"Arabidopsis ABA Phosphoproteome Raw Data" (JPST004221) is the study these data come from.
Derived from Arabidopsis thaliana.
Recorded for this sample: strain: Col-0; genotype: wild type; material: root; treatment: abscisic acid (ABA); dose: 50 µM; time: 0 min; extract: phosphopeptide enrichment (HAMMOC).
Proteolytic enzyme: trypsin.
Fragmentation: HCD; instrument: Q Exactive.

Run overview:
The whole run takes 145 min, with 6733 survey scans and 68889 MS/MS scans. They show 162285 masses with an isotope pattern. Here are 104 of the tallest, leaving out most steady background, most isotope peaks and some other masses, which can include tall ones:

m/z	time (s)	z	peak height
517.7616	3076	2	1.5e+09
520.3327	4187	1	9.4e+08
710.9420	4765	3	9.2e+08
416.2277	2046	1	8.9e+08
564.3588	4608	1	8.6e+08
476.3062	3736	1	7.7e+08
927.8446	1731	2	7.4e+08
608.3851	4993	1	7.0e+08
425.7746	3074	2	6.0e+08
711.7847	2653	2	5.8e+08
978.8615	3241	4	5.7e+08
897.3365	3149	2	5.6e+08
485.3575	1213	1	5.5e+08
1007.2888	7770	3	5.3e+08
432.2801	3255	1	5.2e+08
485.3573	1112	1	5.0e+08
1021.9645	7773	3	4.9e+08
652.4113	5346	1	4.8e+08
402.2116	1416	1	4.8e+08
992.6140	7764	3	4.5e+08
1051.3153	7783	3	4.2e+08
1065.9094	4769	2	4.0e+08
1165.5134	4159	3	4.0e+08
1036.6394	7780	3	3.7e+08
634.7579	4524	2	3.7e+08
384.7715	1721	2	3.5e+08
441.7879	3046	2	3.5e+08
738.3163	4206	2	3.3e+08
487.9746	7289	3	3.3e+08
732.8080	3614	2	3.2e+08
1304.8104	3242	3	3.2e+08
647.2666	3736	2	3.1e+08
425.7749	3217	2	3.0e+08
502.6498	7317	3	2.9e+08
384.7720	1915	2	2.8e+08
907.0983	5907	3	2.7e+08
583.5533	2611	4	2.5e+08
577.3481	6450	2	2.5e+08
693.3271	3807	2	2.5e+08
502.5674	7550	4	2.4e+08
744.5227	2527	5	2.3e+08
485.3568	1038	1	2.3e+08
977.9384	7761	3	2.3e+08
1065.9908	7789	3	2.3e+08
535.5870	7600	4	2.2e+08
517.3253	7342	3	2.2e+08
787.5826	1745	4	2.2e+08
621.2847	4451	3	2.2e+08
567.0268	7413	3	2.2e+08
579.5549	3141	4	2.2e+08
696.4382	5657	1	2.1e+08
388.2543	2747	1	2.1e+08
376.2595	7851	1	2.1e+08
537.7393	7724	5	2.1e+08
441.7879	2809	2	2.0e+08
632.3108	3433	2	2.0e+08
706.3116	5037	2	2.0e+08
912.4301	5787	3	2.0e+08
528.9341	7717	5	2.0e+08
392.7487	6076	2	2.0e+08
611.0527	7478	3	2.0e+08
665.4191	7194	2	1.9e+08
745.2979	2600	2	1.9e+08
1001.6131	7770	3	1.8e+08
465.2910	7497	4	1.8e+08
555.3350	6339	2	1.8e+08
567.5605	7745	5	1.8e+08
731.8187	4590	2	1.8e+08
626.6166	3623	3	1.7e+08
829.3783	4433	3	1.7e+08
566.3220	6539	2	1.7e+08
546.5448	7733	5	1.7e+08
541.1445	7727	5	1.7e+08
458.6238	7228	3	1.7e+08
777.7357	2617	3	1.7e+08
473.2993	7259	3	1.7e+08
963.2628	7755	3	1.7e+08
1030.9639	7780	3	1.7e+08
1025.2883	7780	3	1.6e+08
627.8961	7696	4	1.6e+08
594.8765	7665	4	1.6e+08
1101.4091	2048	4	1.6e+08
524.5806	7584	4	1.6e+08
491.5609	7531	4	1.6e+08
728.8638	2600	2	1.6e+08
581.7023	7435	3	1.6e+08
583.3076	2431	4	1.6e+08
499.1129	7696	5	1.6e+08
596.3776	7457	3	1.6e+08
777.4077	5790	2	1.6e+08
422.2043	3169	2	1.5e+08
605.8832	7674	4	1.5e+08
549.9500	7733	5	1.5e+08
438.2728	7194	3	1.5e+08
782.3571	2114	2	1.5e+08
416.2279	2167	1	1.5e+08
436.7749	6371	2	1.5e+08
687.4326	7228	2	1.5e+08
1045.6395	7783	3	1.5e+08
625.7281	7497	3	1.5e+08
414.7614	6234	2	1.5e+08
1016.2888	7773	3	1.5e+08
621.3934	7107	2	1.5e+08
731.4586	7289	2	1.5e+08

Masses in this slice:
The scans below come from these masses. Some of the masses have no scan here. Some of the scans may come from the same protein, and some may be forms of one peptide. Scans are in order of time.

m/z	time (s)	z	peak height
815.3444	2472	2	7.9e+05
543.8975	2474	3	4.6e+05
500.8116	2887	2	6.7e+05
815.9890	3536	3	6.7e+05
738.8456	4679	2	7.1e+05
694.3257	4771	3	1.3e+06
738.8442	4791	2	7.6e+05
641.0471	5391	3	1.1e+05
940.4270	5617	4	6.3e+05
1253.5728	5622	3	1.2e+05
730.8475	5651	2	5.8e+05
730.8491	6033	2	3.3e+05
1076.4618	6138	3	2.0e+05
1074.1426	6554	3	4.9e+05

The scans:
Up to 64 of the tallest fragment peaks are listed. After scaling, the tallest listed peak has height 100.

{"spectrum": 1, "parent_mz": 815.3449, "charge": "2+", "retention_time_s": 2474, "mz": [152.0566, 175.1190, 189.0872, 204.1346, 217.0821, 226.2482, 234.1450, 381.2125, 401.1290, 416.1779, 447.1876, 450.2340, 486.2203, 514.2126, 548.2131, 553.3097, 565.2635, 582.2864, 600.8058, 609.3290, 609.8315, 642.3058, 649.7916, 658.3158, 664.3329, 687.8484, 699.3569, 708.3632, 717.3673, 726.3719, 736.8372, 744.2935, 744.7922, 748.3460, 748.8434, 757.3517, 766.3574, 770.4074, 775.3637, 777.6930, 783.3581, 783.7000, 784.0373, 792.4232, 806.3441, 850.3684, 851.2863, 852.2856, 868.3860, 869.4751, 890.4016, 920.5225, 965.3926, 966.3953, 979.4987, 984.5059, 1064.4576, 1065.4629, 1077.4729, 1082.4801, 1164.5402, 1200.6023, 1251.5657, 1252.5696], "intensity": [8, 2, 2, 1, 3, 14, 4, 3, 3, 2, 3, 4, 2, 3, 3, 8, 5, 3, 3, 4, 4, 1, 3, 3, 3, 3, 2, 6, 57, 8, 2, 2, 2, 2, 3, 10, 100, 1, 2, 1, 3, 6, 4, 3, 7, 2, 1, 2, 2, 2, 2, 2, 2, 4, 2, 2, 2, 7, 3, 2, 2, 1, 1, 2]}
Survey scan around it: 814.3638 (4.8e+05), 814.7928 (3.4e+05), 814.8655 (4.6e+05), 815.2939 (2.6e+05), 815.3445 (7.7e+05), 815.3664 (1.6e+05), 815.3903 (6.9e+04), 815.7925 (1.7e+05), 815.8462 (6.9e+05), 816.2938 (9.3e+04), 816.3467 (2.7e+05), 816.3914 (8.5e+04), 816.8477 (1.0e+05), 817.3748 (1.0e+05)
Assigned peaks: a2 = 189.0872; b2 = 217.0821; y2 = 234.1450; y3 = 381.2125; b4-H3PO4 = 401.1290; y4-H3PO4 = 450.2340; b5-H3PO4 = 514.2126; y4 = 548.2131; y5-H3PO4 = 565.2635; y10-H3PO4++ = 600.8058; b6-H3PO4 = 642.3058; y10++ = 649.7916; y11-H3PO4++ = 658.3158; y6-H3PO4 = 664.3329; y6-H2O = 744.2935; prec-H3PO4++ = 766.3574; b7-H3PO4 = 770.4074; y7-H3PO4 = 792.4232; prec-H2O++ = 806.3441; b7-H2O = 850.3684; b7 = 868.3860; b8-H3PO4 = 869.4751; y7 = 890.4016; y8-H3PO4 = 920.5225; b9-H3PO4 = 984.5059; b9-H2O = 1064.4576; b9-NH3 = 1065.4629; b9 = 1082.4801; y10-H3PO4 = 1200.6023
Sequence: SEDS[Phospho]LKKVDS[Phospho]FSK - secure
From: Calmodulin-binding transcription activator 1 (CAMTA1, Q9FY74)

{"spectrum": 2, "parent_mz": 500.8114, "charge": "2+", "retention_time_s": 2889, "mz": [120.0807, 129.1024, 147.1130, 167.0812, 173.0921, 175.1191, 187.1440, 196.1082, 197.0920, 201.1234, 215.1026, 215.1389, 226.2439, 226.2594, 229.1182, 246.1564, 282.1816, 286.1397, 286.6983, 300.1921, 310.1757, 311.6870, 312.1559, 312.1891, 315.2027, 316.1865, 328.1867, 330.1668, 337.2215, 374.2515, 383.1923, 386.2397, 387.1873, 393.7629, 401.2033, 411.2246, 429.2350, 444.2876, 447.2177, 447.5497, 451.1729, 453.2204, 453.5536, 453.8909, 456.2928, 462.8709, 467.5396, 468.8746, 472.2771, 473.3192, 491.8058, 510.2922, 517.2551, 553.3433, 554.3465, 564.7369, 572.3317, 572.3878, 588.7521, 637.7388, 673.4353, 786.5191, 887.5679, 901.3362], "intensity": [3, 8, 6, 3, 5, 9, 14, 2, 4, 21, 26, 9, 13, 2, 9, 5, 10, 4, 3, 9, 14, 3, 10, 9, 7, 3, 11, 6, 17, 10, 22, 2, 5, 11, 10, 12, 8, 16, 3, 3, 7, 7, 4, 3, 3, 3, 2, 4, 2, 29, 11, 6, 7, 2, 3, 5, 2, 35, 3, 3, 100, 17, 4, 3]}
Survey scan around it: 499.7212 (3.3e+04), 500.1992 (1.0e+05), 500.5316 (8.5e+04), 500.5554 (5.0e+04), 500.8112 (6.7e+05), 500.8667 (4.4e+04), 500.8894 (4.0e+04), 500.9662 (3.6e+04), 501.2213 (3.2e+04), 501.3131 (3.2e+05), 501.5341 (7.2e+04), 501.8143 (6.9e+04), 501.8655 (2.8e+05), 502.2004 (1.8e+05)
Assigned peaks: y1 = 175.1191; internal TI-CO = 187.1440; b2-H2O = 197.0920; internal TV = 201.1234; b2 = 215.1026; internal TI = 215.1389; y2 = 246.1564; y5++ = 286.6983; a3 = 300.1921; b3-H2O = 310.1757; internal TIT = 316.1865; b3 = 328.1867; y6++ = 337.2215; y3 = 374.2515; y7++ = 393.7629; b4-H2O = 411.2246; b4 = 429.2350; y8++ = 444.2876; y4-NH3 = 456.2928; y4 = 473.3192; prec-H2O++ = 491.8058; b5-H2O = 510.2922; y5 = 572.3878; y6 = 673.4353; y7 = 786.5191; y8 = 887.5679
Sequence: [Acetyl]-ATITVVKAR - secure
From: Bifunctional enolase 2/transcriptional activator (ENO2, P25696)

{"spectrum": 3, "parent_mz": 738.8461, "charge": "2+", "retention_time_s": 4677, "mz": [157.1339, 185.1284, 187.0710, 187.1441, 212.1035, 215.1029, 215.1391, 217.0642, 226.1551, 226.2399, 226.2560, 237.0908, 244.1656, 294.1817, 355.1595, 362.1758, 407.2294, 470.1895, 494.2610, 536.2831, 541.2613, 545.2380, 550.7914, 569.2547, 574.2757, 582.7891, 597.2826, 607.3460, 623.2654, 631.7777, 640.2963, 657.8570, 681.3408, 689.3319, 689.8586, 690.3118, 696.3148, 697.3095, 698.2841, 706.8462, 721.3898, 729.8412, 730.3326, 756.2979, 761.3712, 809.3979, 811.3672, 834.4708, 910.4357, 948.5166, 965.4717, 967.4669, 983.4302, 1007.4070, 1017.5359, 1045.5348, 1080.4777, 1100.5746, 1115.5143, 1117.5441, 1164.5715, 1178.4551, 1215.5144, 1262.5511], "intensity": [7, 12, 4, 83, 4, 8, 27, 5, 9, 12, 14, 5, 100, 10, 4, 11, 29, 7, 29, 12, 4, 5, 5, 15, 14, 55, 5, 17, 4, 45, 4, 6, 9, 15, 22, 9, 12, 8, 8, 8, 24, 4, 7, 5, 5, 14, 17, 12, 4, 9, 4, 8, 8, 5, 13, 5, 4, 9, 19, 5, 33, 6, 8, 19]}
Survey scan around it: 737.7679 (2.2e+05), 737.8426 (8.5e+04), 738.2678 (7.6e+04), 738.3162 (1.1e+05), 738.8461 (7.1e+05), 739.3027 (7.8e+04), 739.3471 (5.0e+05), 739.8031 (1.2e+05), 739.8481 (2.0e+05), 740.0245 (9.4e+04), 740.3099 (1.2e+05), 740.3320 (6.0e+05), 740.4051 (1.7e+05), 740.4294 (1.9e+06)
Assigned peaks: a2 = 187.1441; b2 = 215.1391; y2-H2O = 226.1551; y2 = 244.1656; b3 = 362.1758; y3 = 407.2294; y4 = 494.2610; b5-H3PO4 = 545.2380; y10-H3PO4++ = 582.7891; y5 = 607.3460; y10-NH3++ = 623.2654; y10++ = 631.7777; prec-H3PO4++ = 689.8586; prec-CH4SO++ = 706.8462; y6 = 721.3898; prec-H2O++ = 729.8412; prec-NH3++ = 730.3326; b6 = 756.2979; y7 = 834.4708; y8 = 948.5166; b8 = 983.4302; y9-H3PO4 = 1017.5359; y9 = 1115.5143; y10-H3PO4 = 1164.5715; b10-H2O = 1215.5144; y10 = 1262.5511
Sequence: TIM[Oxidation]S[Phospho]NLNLSYPK - secure
From: Persulfide dioxygenase ETHE1 homolog, mitochondrial (GLY3, Q9C8L4)

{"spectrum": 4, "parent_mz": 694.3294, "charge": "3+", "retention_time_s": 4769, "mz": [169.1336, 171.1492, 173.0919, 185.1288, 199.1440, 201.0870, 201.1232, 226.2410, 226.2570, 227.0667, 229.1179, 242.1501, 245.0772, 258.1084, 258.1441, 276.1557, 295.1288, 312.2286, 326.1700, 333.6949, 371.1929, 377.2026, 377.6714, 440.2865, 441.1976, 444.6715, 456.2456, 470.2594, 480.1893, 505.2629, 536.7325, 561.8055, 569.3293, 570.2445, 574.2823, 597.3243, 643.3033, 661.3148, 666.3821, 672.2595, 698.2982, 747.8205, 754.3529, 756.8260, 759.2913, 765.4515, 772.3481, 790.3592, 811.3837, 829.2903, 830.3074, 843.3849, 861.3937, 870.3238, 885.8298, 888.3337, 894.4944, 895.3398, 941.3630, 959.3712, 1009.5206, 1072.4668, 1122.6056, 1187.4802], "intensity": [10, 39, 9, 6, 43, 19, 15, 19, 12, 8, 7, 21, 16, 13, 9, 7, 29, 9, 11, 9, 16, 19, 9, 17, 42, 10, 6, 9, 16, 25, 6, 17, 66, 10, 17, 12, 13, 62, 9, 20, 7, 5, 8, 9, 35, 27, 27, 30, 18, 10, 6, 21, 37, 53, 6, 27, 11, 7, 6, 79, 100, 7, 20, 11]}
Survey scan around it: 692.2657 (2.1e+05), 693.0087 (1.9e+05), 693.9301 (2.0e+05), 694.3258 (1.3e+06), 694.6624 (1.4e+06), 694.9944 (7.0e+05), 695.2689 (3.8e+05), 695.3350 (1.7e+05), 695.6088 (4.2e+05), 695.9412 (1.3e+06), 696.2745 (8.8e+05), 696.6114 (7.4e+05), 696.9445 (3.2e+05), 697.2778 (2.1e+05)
Assigned peaks: a2 = 171.1492; internal AE-CO = 173.0919; internal LA = 185.1288; b2 = 199.1440; internal AE = 201.0870; internal VE-CO = 201.1232; internal ED-H2O = 227.0667; internal VE = 229.1179; internal IQ = 242.1501; internal ED = 245.0772; internal QE = 258.1084; y2-H2O = 258.1441; y2 = 276.1557; b3 = 312.2286; internal EPV = 326.1700; internal IQE = 371.1929; y3 = 377.2026; b4 = 440.2865; internal PVED = 441.1976; y7++ = 444.6715; internal VIQE = 470.2594; y8++ = 480.1893; y4 = 505.2629; y9++ = 536.7325; b5 = 569.3293; y5-H3PO4 = 574.2823; y6-H3PO4 = 661.3148; b6 = 666.3821; y5 = 672.2595; y13-H2O++ = 747.8205; y13++ = 756.8260; y6 = 759.2913; b7 = 765.4515; y7-H3PO4 = 790.3592; y8-H3PO4 = 861.3937; y7-H2O = 870.3238; y7 = 888.3337; b8 = 894.4944; y8-H2O = 941.3630; y8 = 959.3712; b9 = 1009.5206; b10 = 1122.6056; y10 = 1187.4802
Sequence: VVIQEPVEDLAESS[Phospho]QTEK - probable
From: Eukaryotic translation initiation factor 2 subunit beta (EIF2B, Q41969)

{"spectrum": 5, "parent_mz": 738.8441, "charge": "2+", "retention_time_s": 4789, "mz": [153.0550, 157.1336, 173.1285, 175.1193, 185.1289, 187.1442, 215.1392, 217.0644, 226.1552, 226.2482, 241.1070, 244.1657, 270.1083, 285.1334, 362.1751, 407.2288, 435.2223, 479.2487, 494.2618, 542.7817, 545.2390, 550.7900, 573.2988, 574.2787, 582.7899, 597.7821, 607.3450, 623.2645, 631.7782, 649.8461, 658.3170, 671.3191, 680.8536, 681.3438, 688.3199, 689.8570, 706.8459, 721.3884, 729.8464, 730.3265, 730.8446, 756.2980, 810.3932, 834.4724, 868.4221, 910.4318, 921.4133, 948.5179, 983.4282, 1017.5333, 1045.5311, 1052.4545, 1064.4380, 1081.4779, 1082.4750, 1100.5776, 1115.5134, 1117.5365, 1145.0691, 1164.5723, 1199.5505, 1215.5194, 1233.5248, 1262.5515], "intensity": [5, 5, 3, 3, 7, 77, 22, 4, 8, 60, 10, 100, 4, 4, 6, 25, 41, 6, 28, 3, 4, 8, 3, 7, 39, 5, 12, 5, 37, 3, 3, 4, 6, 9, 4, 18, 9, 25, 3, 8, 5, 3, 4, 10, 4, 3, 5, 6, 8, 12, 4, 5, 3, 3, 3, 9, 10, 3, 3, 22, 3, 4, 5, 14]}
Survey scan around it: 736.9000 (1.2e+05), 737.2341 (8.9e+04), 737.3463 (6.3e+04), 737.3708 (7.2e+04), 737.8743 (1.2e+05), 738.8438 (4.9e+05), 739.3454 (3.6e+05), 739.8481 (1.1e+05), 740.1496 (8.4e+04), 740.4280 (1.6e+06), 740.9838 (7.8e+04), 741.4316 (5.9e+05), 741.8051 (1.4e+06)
The same precursor as scan 3, but 2 min later. Shared peaks include that scan's y4, y5, y6, y7, y8, y9, y10 and y10++.
Assigned peaks: a2 = 187.1442; b2 = 215.1392; y2-H2O = 226.1552; y2 = 244.1657; b3 = 362.1751; y3 = 407.2288; y4 = 494.2618; b5-H3PO4 = 545.2390; y10-H3PO4++ = 582.7899; y5 = 607.3450; y10-NH3++ = 623.2645; y10++ = 631.7782; b6-H3PO4 = 658.3170; y11++ = 688.3199; prec-H3PO4++ = 689.8570; prec-CH4SO++ = 706.8459; y6 = 721.3884; prec-NH3++ = 730.3265; b6 = 756.2980; y7 = 834.4724; y8 = 948.5179; b8 = 983.4282; y9-H3PO4 = 1017.5333; b9-H2O = 1052.4545; y9 = 1115.5134; y10-H3PO4 = 1164.5723; b10-H2O = 1215.5194; b10 = 1233.5248; y10 = 1262.5515
Sequence: TIM[Oxidation]S[Phospho]NLNLSYPK - secure
From: Persulfide dioxygenase ETHE1 homolog, mitochondrial (GLY3, Q9C8L4)

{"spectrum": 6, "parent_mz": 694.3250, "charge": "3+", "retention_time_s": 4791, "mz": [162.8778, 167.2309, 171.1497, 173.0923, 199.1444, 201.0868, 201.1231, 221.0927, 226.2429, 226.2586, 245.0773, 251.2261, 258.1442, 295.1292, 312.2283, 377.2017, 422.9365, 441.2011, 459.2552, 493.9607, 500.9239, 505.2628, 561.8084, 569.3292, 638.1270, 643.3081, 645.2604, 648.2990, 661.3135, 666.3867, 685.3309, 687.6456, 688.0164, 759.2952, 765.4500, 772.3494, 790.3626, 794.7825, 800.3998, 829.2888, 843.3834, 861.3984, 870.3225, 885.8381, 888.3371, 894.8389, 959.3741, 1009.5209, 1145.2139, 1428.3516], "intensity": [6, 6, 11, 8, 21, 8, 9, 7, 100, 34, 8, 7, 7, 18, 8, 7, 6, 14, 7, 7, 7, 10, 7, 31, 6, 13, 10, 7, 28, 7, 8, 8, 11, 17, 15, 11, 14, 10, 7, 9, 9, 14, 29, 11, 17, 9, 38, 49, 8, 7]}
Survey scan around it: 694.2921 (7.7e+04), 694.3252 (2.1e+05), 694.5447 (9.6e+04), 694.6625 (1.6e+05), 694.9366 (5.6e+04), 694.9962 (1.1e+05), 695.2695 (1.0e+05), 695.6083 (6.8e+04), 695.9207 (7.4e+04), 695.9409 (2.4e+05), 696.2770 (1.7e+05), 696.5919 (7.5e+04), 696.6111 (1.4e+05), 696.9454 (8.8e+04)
Same precursor as scan 4 and at about the same time. Recurring here: that scan's b6, b7, b9, y3, y4, y6, y7 and y8.
Assigned peaks: a2 = 171.1497; internal AE-CO = 173.0923; b2 = 199.1444; internal AE = 201.0868; internal ED = 245.0773; y2-H2O = 258.1442; b3 = 312.2283; y3 = 377.2017; internal PVED = 441.2011; y4 = 505.2628; b5 = 569.3292; y6-H3PO4 = 661.3135; b6 = 666.3867; y6 = 759.2952; b7 = 765.4500; y7-H3PO4 = 790.3626; y8-H3PO4 = 861.3984; y7-H2O = 870.3225; y7 = 888.3371; y8 = 959.3741; b9 = 1009.5209
Sequence: VVIQEPVEDLAESS[Phospho]QTEK - favoured; VVIQEPVEDLAES[Phospho]SQTEK - outside chance
The peaks do not settle the modification site.
From: Eukaryotic translation initiation factor 2 subunit beta (EIF2B, Q41969)

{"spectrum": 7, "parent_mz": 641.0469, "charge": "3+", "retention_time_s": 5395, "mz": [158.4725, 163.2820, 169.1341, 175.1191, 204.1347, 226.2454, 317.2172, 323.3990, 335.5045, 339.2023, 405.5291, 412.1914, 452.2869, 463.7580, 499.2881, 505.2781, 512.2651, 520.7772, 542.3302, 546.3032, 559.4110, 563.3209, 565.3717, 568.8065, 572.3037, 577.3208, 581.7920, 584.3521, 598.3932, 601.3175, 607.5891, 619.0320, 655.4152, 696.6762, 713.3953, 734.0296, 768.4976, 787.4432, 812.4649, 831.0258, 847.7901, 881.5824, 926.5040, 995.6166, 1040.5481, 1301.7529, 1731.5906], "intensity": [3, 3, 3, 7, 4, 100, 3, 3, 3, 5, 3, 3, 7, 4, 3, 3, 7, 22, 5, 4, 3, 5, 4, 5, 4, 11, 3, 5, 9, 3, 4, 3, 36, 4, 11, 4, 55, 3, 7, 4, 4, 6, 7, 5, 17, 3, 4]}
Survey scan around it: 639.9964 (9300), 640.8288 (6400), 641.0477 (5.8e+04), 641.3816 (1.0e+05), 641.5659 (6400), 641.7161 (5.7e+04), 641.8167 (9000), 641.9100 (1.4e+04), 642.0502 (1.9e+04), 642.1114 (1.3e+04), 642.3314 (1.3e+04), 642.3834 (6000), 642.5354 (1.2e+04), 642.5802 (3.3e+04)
Assigned peaks: y2 = 204.1347; y3 = 317.2172; internal IGPA = 339.2023; internal PALIG = 452.2869; b10++ = 463.7580; b11-NH3++ = 512.2651; b11++ = 520.7772; b6 = 542.3302; b12-NH3++ = 568.8065; b12++ = 577.3208; y6 = 598.3932; y7 = 655.4152; b8 = 713.3953; y8 = 768.4976; b9 = 812.4649; y9 = 881.5824; b10 = 926.5040; y10 = 995.6166; b11 = 1040.5481
Sequence: GVSKAVGNVNNIIGPALIGK - secure
From: Bifunctional enolase 2/transcriptional activator (ENO2, P25696)

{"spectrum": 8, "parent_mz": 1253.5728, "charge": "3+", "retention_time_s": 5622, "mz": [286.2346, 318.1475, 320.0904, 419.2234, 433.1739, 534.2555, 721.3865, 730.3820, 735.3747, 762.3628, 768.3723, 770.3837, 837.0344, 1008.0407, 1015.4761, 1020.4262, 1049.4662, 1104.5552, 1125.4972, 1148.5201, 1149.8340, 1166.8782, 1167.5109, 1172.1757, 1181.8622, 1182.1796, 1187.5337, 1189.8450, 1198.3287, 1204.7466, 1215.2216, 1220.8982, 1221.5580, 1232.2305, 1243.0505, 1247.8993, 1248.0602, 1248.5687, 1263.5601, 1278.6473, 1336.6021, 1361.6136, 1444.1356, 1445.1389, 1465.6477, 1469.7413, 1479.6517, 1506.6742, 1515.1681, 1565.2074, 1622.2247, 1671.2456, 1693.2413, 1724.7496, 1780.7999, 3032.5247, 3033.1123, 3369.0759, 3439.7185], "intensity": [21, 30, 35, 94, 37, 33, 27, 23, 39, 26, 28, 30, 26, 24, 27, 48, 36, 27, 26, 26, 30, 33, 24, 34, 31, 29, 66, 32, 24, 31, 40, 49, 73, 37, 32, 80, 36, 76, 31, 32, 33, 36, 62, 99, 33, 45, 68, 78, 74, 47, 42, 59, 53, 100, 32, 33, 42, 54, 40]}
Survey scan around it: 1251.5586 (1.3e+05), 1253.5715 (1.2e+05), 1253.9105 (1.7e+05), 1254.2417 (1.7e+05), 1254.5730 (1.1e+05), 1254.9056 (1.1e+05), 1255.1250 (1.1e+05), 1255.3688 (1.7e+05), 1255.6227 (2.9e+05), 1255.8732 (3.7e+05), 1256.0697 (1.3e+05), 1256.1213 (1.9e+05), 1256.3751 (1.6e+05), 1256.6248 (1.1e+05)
Assigned peaks: internal IGM[Oxidation] = 318.1475; internal GM[Oxidation]D = 320.0904; y4 = 419.2234; internal IGM[Oxidation]D = 433.1739; y5 = 534.2555; b7 = 730.3820; y17++ = 1015.4761; y9 = 1020.4262; y10 = 1148.5201; y30+++ = 1149.8340; y31+++ = 1187.5337; prec-NH3+++ = 1247.8993; y24++ = 1444.1356; y25++ = 1479.6517; y26-NH3++ = 1506.6742; y26++ = 1515.1681; y28++ = 1622.2247; y31++ = 1780.7999
Sequence: VVIGM[Oxidation]DVAASEFYSEDKTYDLNFKEENNN[Deamidated]GSQK - probable
From: Bifunctional enolase 2/transcriptional activator (ENO2, P25696)

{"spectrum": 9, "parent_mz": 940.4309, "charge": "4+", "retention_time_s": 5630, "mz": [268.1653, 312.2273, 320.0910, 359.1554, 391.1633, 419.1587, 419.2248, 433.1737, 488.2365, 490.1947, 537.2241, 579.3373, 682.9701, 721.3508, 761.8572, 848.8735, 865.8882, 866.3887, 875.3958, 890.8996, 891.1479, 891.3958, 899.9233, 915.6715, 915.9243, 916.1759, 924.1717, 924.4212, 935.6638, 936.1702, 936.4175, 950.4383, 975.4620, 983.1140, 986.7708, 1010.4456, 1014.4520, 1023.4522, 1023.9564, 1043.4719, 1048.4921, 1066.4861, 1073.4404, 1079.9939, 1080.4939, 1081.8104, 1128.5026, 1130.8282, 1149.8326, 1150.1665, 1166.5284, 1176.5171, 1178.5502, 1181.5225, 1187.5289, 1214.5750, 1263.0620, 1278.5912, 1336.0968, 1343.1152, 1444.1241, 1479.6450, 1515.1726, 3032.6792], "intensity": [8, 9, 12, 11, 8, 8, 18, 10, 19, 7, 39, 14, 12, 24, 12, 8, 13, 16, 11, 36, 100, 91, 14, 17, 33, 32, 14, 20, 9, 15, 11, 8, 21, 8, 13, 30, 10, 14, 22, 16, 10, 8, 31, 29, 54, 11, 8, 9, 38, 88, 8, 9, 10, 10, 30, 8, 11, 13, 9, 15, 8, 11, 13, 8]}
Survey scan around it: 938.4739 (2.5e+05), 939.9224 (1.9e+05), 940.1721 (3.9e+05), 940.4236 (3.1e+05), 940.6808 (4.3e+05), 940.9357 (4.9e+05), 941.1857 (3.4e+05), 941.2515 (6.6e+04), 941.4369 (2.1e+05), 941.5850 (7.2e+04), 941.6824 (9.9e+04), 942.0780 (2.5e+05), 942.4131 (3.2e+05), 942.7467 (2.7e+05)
Same neutral mass as scan 8, in a different charge state and at about the same time. The peaks in common include that scan's y4, y24++, y25++, y26++, y30+++ and y31+++.
Assigned peaks: b3 = 312.2273; internal GM[Oxidation]D = 320.0910; internal AASE = 359.1554; internal GM[Oxidation]DV = 419.1587; y4 = 419.2248; internal IGM[Oxidation]D = 433.1737; y13++ = 761.8572; y31++++ = 890.8996; y31++++ 13C = 891.1479; y31++++ 13C2 = 891.3958; prec-NH3++++ = 936.1702; prec-NH3++++ 13C = 936.4175; y25+++ = 986.7708; y26+++ = 1010.4456; y27+++ = 1043.4719; y28+++ = 1081.8104; y19-H2O++ = 1128.5026; y29+++ = 1130.8282; y30+++ = 1149.8326; y30+++ 13C = 1150.1665; b21-H2O++ = 1166.5284; y31+++ = 1187.5289; y22++ = 1336.0968; y24++ = 1444.1241; y25++ = 1479.6450; y26++ = 1515.1726
Sequence: VVIGM[Oxidation]DVAASEFYSEDKTYDLNFKEENNN[Deamidated]GSQK - favoured; VVIGM[Oxidation]DVAASEFYSEDKTYDLNFKEEN[Deamidated]NNGSQK - outside chance; VVIGM[Oxidation]DVAASEFYSEDKTYDLNFKEENN[Deamidated]NGSQK - outside chance
The peaks do not settle the modification site.
From: Bifunctional enolase 2/transcriptional activator (ENO2, P25696)

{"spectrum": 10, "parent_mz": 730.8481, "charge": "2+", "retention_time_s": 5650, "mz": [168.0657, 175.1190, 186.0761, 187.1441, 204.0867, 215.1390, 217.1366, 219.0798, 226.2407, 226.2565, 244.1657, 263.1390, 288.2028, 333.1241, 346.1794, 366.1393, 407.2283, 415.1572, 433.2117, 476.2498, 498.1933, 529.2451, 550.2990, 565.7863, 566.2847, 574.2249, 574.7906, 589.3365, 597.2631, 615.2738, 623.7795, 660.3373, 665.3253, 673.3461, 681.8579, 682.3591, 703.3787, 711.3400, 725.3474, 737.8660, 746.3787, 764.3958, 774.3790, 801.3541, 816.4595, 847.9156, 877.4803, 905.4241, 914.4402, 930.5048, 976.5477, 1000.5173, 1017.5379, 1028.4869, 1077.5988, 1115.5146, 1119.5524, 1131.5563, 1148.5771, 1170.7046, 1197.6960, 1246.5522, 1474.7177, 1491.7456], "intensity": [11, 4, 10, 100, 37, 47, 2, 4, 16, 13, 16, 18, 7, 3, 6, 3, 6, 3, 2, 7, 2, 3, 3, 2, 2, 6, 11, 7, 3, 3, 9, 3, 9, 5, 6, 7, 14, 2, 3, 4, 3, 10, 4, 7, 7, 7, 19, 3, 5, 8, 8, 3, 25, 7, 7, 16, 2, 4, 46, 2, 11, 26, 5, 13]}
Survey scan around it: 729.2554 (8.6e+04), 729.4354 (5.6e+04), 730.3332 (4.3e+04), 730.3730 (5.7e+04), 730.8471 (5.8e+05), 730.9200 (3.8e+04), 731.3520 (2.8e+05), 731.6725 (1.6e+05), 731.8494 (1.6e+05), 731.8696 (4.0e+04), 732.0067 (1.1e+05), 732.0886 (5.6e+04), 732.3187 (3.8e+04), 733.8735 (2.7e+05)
Relative to scan 5, the neutral mass is about 15.99 Da lighter. Shared peaks include scan 5's b2, y2, y3 and y9. Shifted by that mass, divided by the ion's charge: scan 5's b3 to 346.1794, y10 to 1246.5522, y10++ to 623.7795.
Assigned peaks: a2 = 187.1441; b2 = 215.1390; internal MS = 219.0798; y2 = 244.1657; internal MSN = 333.1241; b3 = 346.1794; y3 = 407.2283; b4 = 433.2117; y4-H3PO4 = 476.2498; b5-H2O = 529.2451; y4 = 574.2249; y10-H3PO4++ = 574.7906; y5-H3PO4 = 589.3365; y10++ = 623.7795; b6 = 660.3373; prec-H3PO4++ = 681.8579; prec-H3PO4++ 13C = 682.3591; y6-H3PO4 = 703.3787; b7 = 774.3790; y6 = 801.3541; y7-H3PO4 = 816.4595; y7 = 914.4402; y8-H3PO4 = 930.5048; y9-H3PO4 = 1017.5379; y8 = 1028.4869; y9 = 1115.5146; b10-H3PO4 = 1119.5524; y10-H3PO4 = 1148.5771; y10 = 1246.5522
Sequence: TIMSNLNLS[Phospho]YPK - secure
From: Persulfide dioxygenase ETHE1 homolog, mitochondrial (GLY3, Q9C8L4)

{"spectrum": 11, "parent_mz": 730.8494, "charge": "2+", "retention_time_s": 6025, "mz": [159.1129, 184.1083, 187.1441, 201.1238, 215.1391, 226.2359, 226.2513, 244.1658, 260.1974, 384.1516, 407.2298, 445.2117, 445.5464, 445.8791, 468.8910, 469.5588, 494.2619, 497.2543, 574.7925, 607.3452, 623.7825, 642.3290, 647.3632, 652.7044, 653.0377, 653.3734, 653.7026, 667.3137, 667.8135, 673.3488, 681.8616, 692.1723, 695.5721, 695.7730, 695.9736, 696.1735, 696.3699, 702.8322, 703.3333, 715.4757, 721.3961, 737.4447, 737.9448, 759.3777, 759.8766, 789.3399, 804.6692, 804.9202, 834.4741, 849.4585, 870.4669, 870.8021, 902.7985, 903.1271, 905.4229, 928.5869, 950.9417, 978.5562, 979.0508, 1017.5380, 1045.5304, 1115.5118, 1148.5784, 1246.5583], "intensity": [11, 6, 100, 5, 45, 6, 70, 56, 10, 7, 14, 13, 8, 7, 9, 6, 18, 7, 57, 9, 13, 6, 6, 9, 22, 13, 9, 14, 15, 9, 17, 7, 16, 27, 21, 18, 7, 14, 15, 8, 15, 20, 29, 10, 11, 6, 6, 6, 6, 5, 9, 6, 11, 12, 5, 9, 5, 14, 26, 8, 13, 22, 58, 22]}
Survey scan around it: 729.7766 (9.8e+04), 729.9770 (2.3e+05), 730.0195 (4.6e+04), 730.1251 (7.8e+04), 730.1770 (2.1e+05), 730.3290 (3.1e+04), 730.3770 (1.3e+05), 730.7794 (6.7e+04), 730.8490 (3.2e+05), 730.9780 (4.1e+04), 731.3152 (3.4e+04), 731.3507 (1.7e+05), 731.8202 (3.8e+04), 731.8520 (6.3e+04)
The same precursor as scan 10, but 6 min later. A modification may sit on another residue here, which would move the fragments between the two sites. Shared peaks include scan 10's b2, y2, y3, y9, y10 and y10++.
Assigned peaks: a2 = 187.1441; internal LS = 201.1238; b2 = 215.1391; y2 = 244.1658; y3 = 407.2298; y4 = 494.2619; y10-H3PO4++ = 574.7925; y5 = 607.3452; y10++ = 623.7825; b6-H3PO4 = 642.3290; prec-H3PO4++ = 681.8616; y6 = 721.3961; y7 = 834.4741; y9-H3PO4 = 1017.5380; y9 = 1115.5118; y10-H3PO4 = 1148.5784; y10 = 1246.5583
Sequence: TIMS[Phospho]NLNLSYPK - secure
From: Persulfide dioxygenase ETHE1 homolog, mitochondrial (GLY3, Q9C8L4)

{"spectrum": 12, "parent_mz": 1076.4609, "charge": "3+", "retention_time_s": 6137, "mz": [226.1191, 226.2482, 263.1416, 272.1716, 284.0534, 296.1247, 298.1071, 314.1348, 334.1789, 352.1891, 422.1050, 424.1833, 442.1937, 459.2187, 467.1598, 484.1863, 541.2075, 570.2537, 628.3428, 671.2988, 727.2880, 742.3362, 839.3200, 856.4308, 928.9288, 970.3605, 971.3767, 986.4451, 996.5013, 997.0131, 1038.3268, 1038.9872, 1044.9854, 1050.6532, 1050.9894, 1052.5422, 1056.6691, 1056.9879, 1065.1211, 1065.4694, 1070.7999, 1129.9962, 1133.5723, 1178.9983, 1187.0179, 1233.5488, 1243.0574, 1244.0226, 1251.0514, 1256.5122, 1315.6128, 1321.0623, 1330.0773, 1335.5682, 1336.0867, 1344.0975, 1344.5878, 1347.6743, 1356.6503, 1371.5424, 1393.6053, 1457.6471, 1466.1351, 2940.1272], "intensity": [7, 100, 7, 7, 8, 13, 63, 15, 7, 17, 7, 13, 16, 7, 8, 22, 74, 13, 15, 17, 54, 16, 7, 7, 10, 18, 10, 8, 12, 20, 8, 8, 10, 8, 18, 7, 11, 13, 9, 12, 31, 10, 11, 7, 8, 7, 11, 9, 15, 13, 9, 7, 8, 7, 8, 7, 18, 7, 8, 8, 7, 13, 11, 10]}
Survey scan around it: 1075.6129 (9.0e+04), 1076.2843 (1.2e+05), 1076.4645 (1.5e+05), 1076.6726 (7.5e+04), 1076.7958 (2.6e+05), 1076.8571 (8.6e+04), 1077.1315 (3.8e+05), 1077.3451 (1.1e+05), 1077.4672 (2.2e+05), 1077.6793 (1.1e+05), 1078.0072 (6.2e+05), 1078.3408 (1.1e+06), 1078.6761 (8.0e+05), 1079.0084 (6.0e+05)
Assigned peaks: b3-H2O = 296.1247; y2 = 298.1071; b3 = 314.1348; b4-H2O = 424.1833; b4 = 442.1937; internal TQQT = 459.2187; y3-NH3 = 467.1598; y3 = 484.1863; y4 = 541.2075; b5 = 570.2537; b6 = 671.2988; y5 = 727.2880; b7 = 742.3362; b16++ = 928.9288; y7 = 970.3605; b17++ = 986.4451; b19++ = 1065.4694; prec-NH3+++ = 1070.7999; b22++ = 1251.0514; y10 = 1256.5122; y22-NH3++ = 1321.0623; b23-NH3++ = 1335.5682; b23++ = 1344.0975; b23++ 13C = 1344.5878; y11 = 1371.5424; y23++ = 1393.6053
Sequence: DPTQQTAIDNFM[Oxidation]VHELDGTQNEWGWC[Trioxidation]K - probable
From: Bifunctional enolase 2/transcriptional activator (ENO2, P25696)

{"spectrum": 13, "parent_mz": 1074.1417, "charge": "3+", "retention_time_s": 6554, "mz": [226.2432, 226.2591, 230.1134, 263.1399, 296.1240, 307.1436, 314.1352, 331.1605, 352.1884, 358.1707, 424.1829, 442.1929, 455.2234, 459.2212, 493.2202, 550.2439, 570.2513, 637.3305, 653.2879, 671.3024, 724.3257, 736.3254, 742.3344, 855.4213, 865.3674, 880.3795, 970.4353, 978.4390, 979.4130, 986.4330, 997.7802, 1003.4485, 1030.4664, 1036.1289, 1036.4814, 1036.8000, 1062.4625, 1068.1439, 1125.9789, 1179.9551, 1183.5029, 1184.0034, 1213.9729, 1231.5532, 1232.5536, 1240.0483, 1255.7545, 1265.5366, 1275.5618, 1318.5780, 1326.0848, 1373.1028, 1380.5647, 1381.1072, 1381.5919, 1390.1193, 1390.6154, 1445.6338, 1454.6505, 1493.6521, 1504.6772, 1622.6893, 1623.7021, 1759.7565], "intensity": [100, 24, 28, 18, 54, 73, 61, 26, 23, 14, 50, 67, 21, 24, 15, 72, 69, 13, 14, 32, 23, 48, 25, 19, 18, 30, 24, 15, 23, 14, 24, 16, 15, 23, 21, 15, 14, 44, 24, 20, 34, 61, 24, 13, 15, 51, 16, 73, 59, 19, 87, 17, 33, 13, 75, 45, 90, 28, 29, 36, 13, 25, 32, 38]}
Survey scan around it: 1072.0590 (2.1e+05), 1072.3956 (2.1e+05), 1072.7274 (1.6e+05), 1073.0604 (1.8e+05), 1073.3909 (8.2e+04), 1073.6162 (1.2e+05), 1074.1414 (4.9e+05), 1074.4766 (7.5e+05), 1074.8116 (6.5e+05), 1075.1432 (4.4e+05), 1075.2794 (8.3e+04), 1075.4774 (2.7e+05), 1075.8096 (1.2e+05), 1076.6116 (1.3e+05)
Compared with scan 12, this peptide measures about 6.96 Da lighter. Shared peaks include that scan's b3, b4, b5, b6 and b7. Shifted by that mass, divided by the ion's charge: that scan's y23++ to 1390.1193.
Assigned peaks: internal TQ = 230.1134; b3-H2O = 296.1240; y2 = 307.1436; b3 = 314.1352; internal TQQ = 358.1707; b4-H2O = 424.1829; b4 = 442.1929; internal PTQQ = 455.2234; internal TQQT = 459.2212; y3 = 493.2202; y4 = 550.2439; b5 = 570.2513; b6-H2O = 653.2879; b6 = 671.3024; b7-H2O = 724.3257; y5 = 736.3254; b7 = 742.3344; b8 = 855.4213; y6 = 865.3674; y14++ = 880.3795; b17++ = 978.4390; y7 = 979.4130; y16-H2O++ = 986.4330; y25+++ = 1003.4485; prec-H2O+++ = 1068.1439; y18++ = 1125.9789; y19++ = 1183.5029; y19++ 13C = 1184.0034; b11 = 1231.5532; b11 13C = 1232.5536; y20++ = 1240.0483; y10 = 1265.5366; y21++ = 1275.5618; y22++ = 1326.0848; y11 = 1380.5647; y23-H2O++ = 1381.1072; y23-NH3++ = 1381.5919; y23++ = 1390.1193; y23++ 13C = 1390.6154; y24-NH3++ = 1445.6338; y12 = 1493.6521; y25++ = 1504.6772; y13 = 1622.6893; y13 13C = 1623.7021; y14 = 1759.7565
Sequence: DPTQQTAIDNFMVHELDGTQNEWGWC[Carbamidomethyl]K - secure
From: Bifunctional enolase 2/transcriptional activator (ENO2, P25696)

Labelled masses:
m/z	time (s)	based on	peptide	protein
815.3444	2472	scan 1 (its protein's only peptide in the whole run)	SEDS[Phospho]LKKVDS[Phospho]FSK	CAMTA1 (rests on one peptide)
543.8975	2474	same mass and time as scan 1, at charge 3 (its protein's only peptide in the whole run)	SEDS[Phospho]LKKVDS[Phospho]FSK	CAMTA1 (rests on one peptide)
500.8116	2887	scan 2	[Acetyl]-ATITVVKAR	ENO2
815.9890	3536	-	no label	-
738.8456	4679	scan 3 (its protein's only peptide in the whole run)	TIM[Oxidation]S[Phospho]NLNLSYPK	GLY3 (rests on one peptide)
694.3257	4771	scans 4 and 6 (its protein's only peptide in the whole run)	VVIQEPVEDLAESS[Phospho]QTEK	EIF2B (rests on one peptide)
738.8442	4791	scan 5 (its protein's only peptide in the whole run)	TIM[Oxidation]S[Phospho]NLNLSYPK	GLY3 (rests on one peptide)
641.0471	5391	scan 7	GVSKAVGNVNNIIGPALIGK	ENO2
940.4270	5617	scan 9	VVIGM[Oxidation]DVAASEFYSEDKTYDLNFKEENNN[Deamidated]GSQK (site uncertain)	ENO2
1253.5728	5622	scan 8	VVIGM[Oxidation]DVAASEFYSEDKTYDLNFKEENNN[Deamidated]GSQK	ENO2
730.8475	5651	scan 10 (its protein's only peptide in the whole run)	TIMSNLNLS[Phospho]YPK	GLY3 (rests on one peptide)
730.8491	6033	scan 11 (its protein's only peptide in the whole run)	TIMS[Phospho]NLNLSYPK	GLY3 (rests on one peptide)
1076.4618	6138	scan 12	DPTQQTAIDNFM[Oxidation]VHELDGTQNEWGWC[Trioxidation]K	ENO2
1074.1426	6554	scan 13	DPTQQTAIDNFMVHELDGTQNEWGWC[Carbamidomethyl]K	ENO2

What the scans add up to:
- Scans 2, 7, 8, 9, 12 and 13: 4 peptides of Bifunctional enolase 2/transcriptional activator (ENO2, P25696). These scans cover residues 2-10, 62-108 and 245-277 of its 444 residues.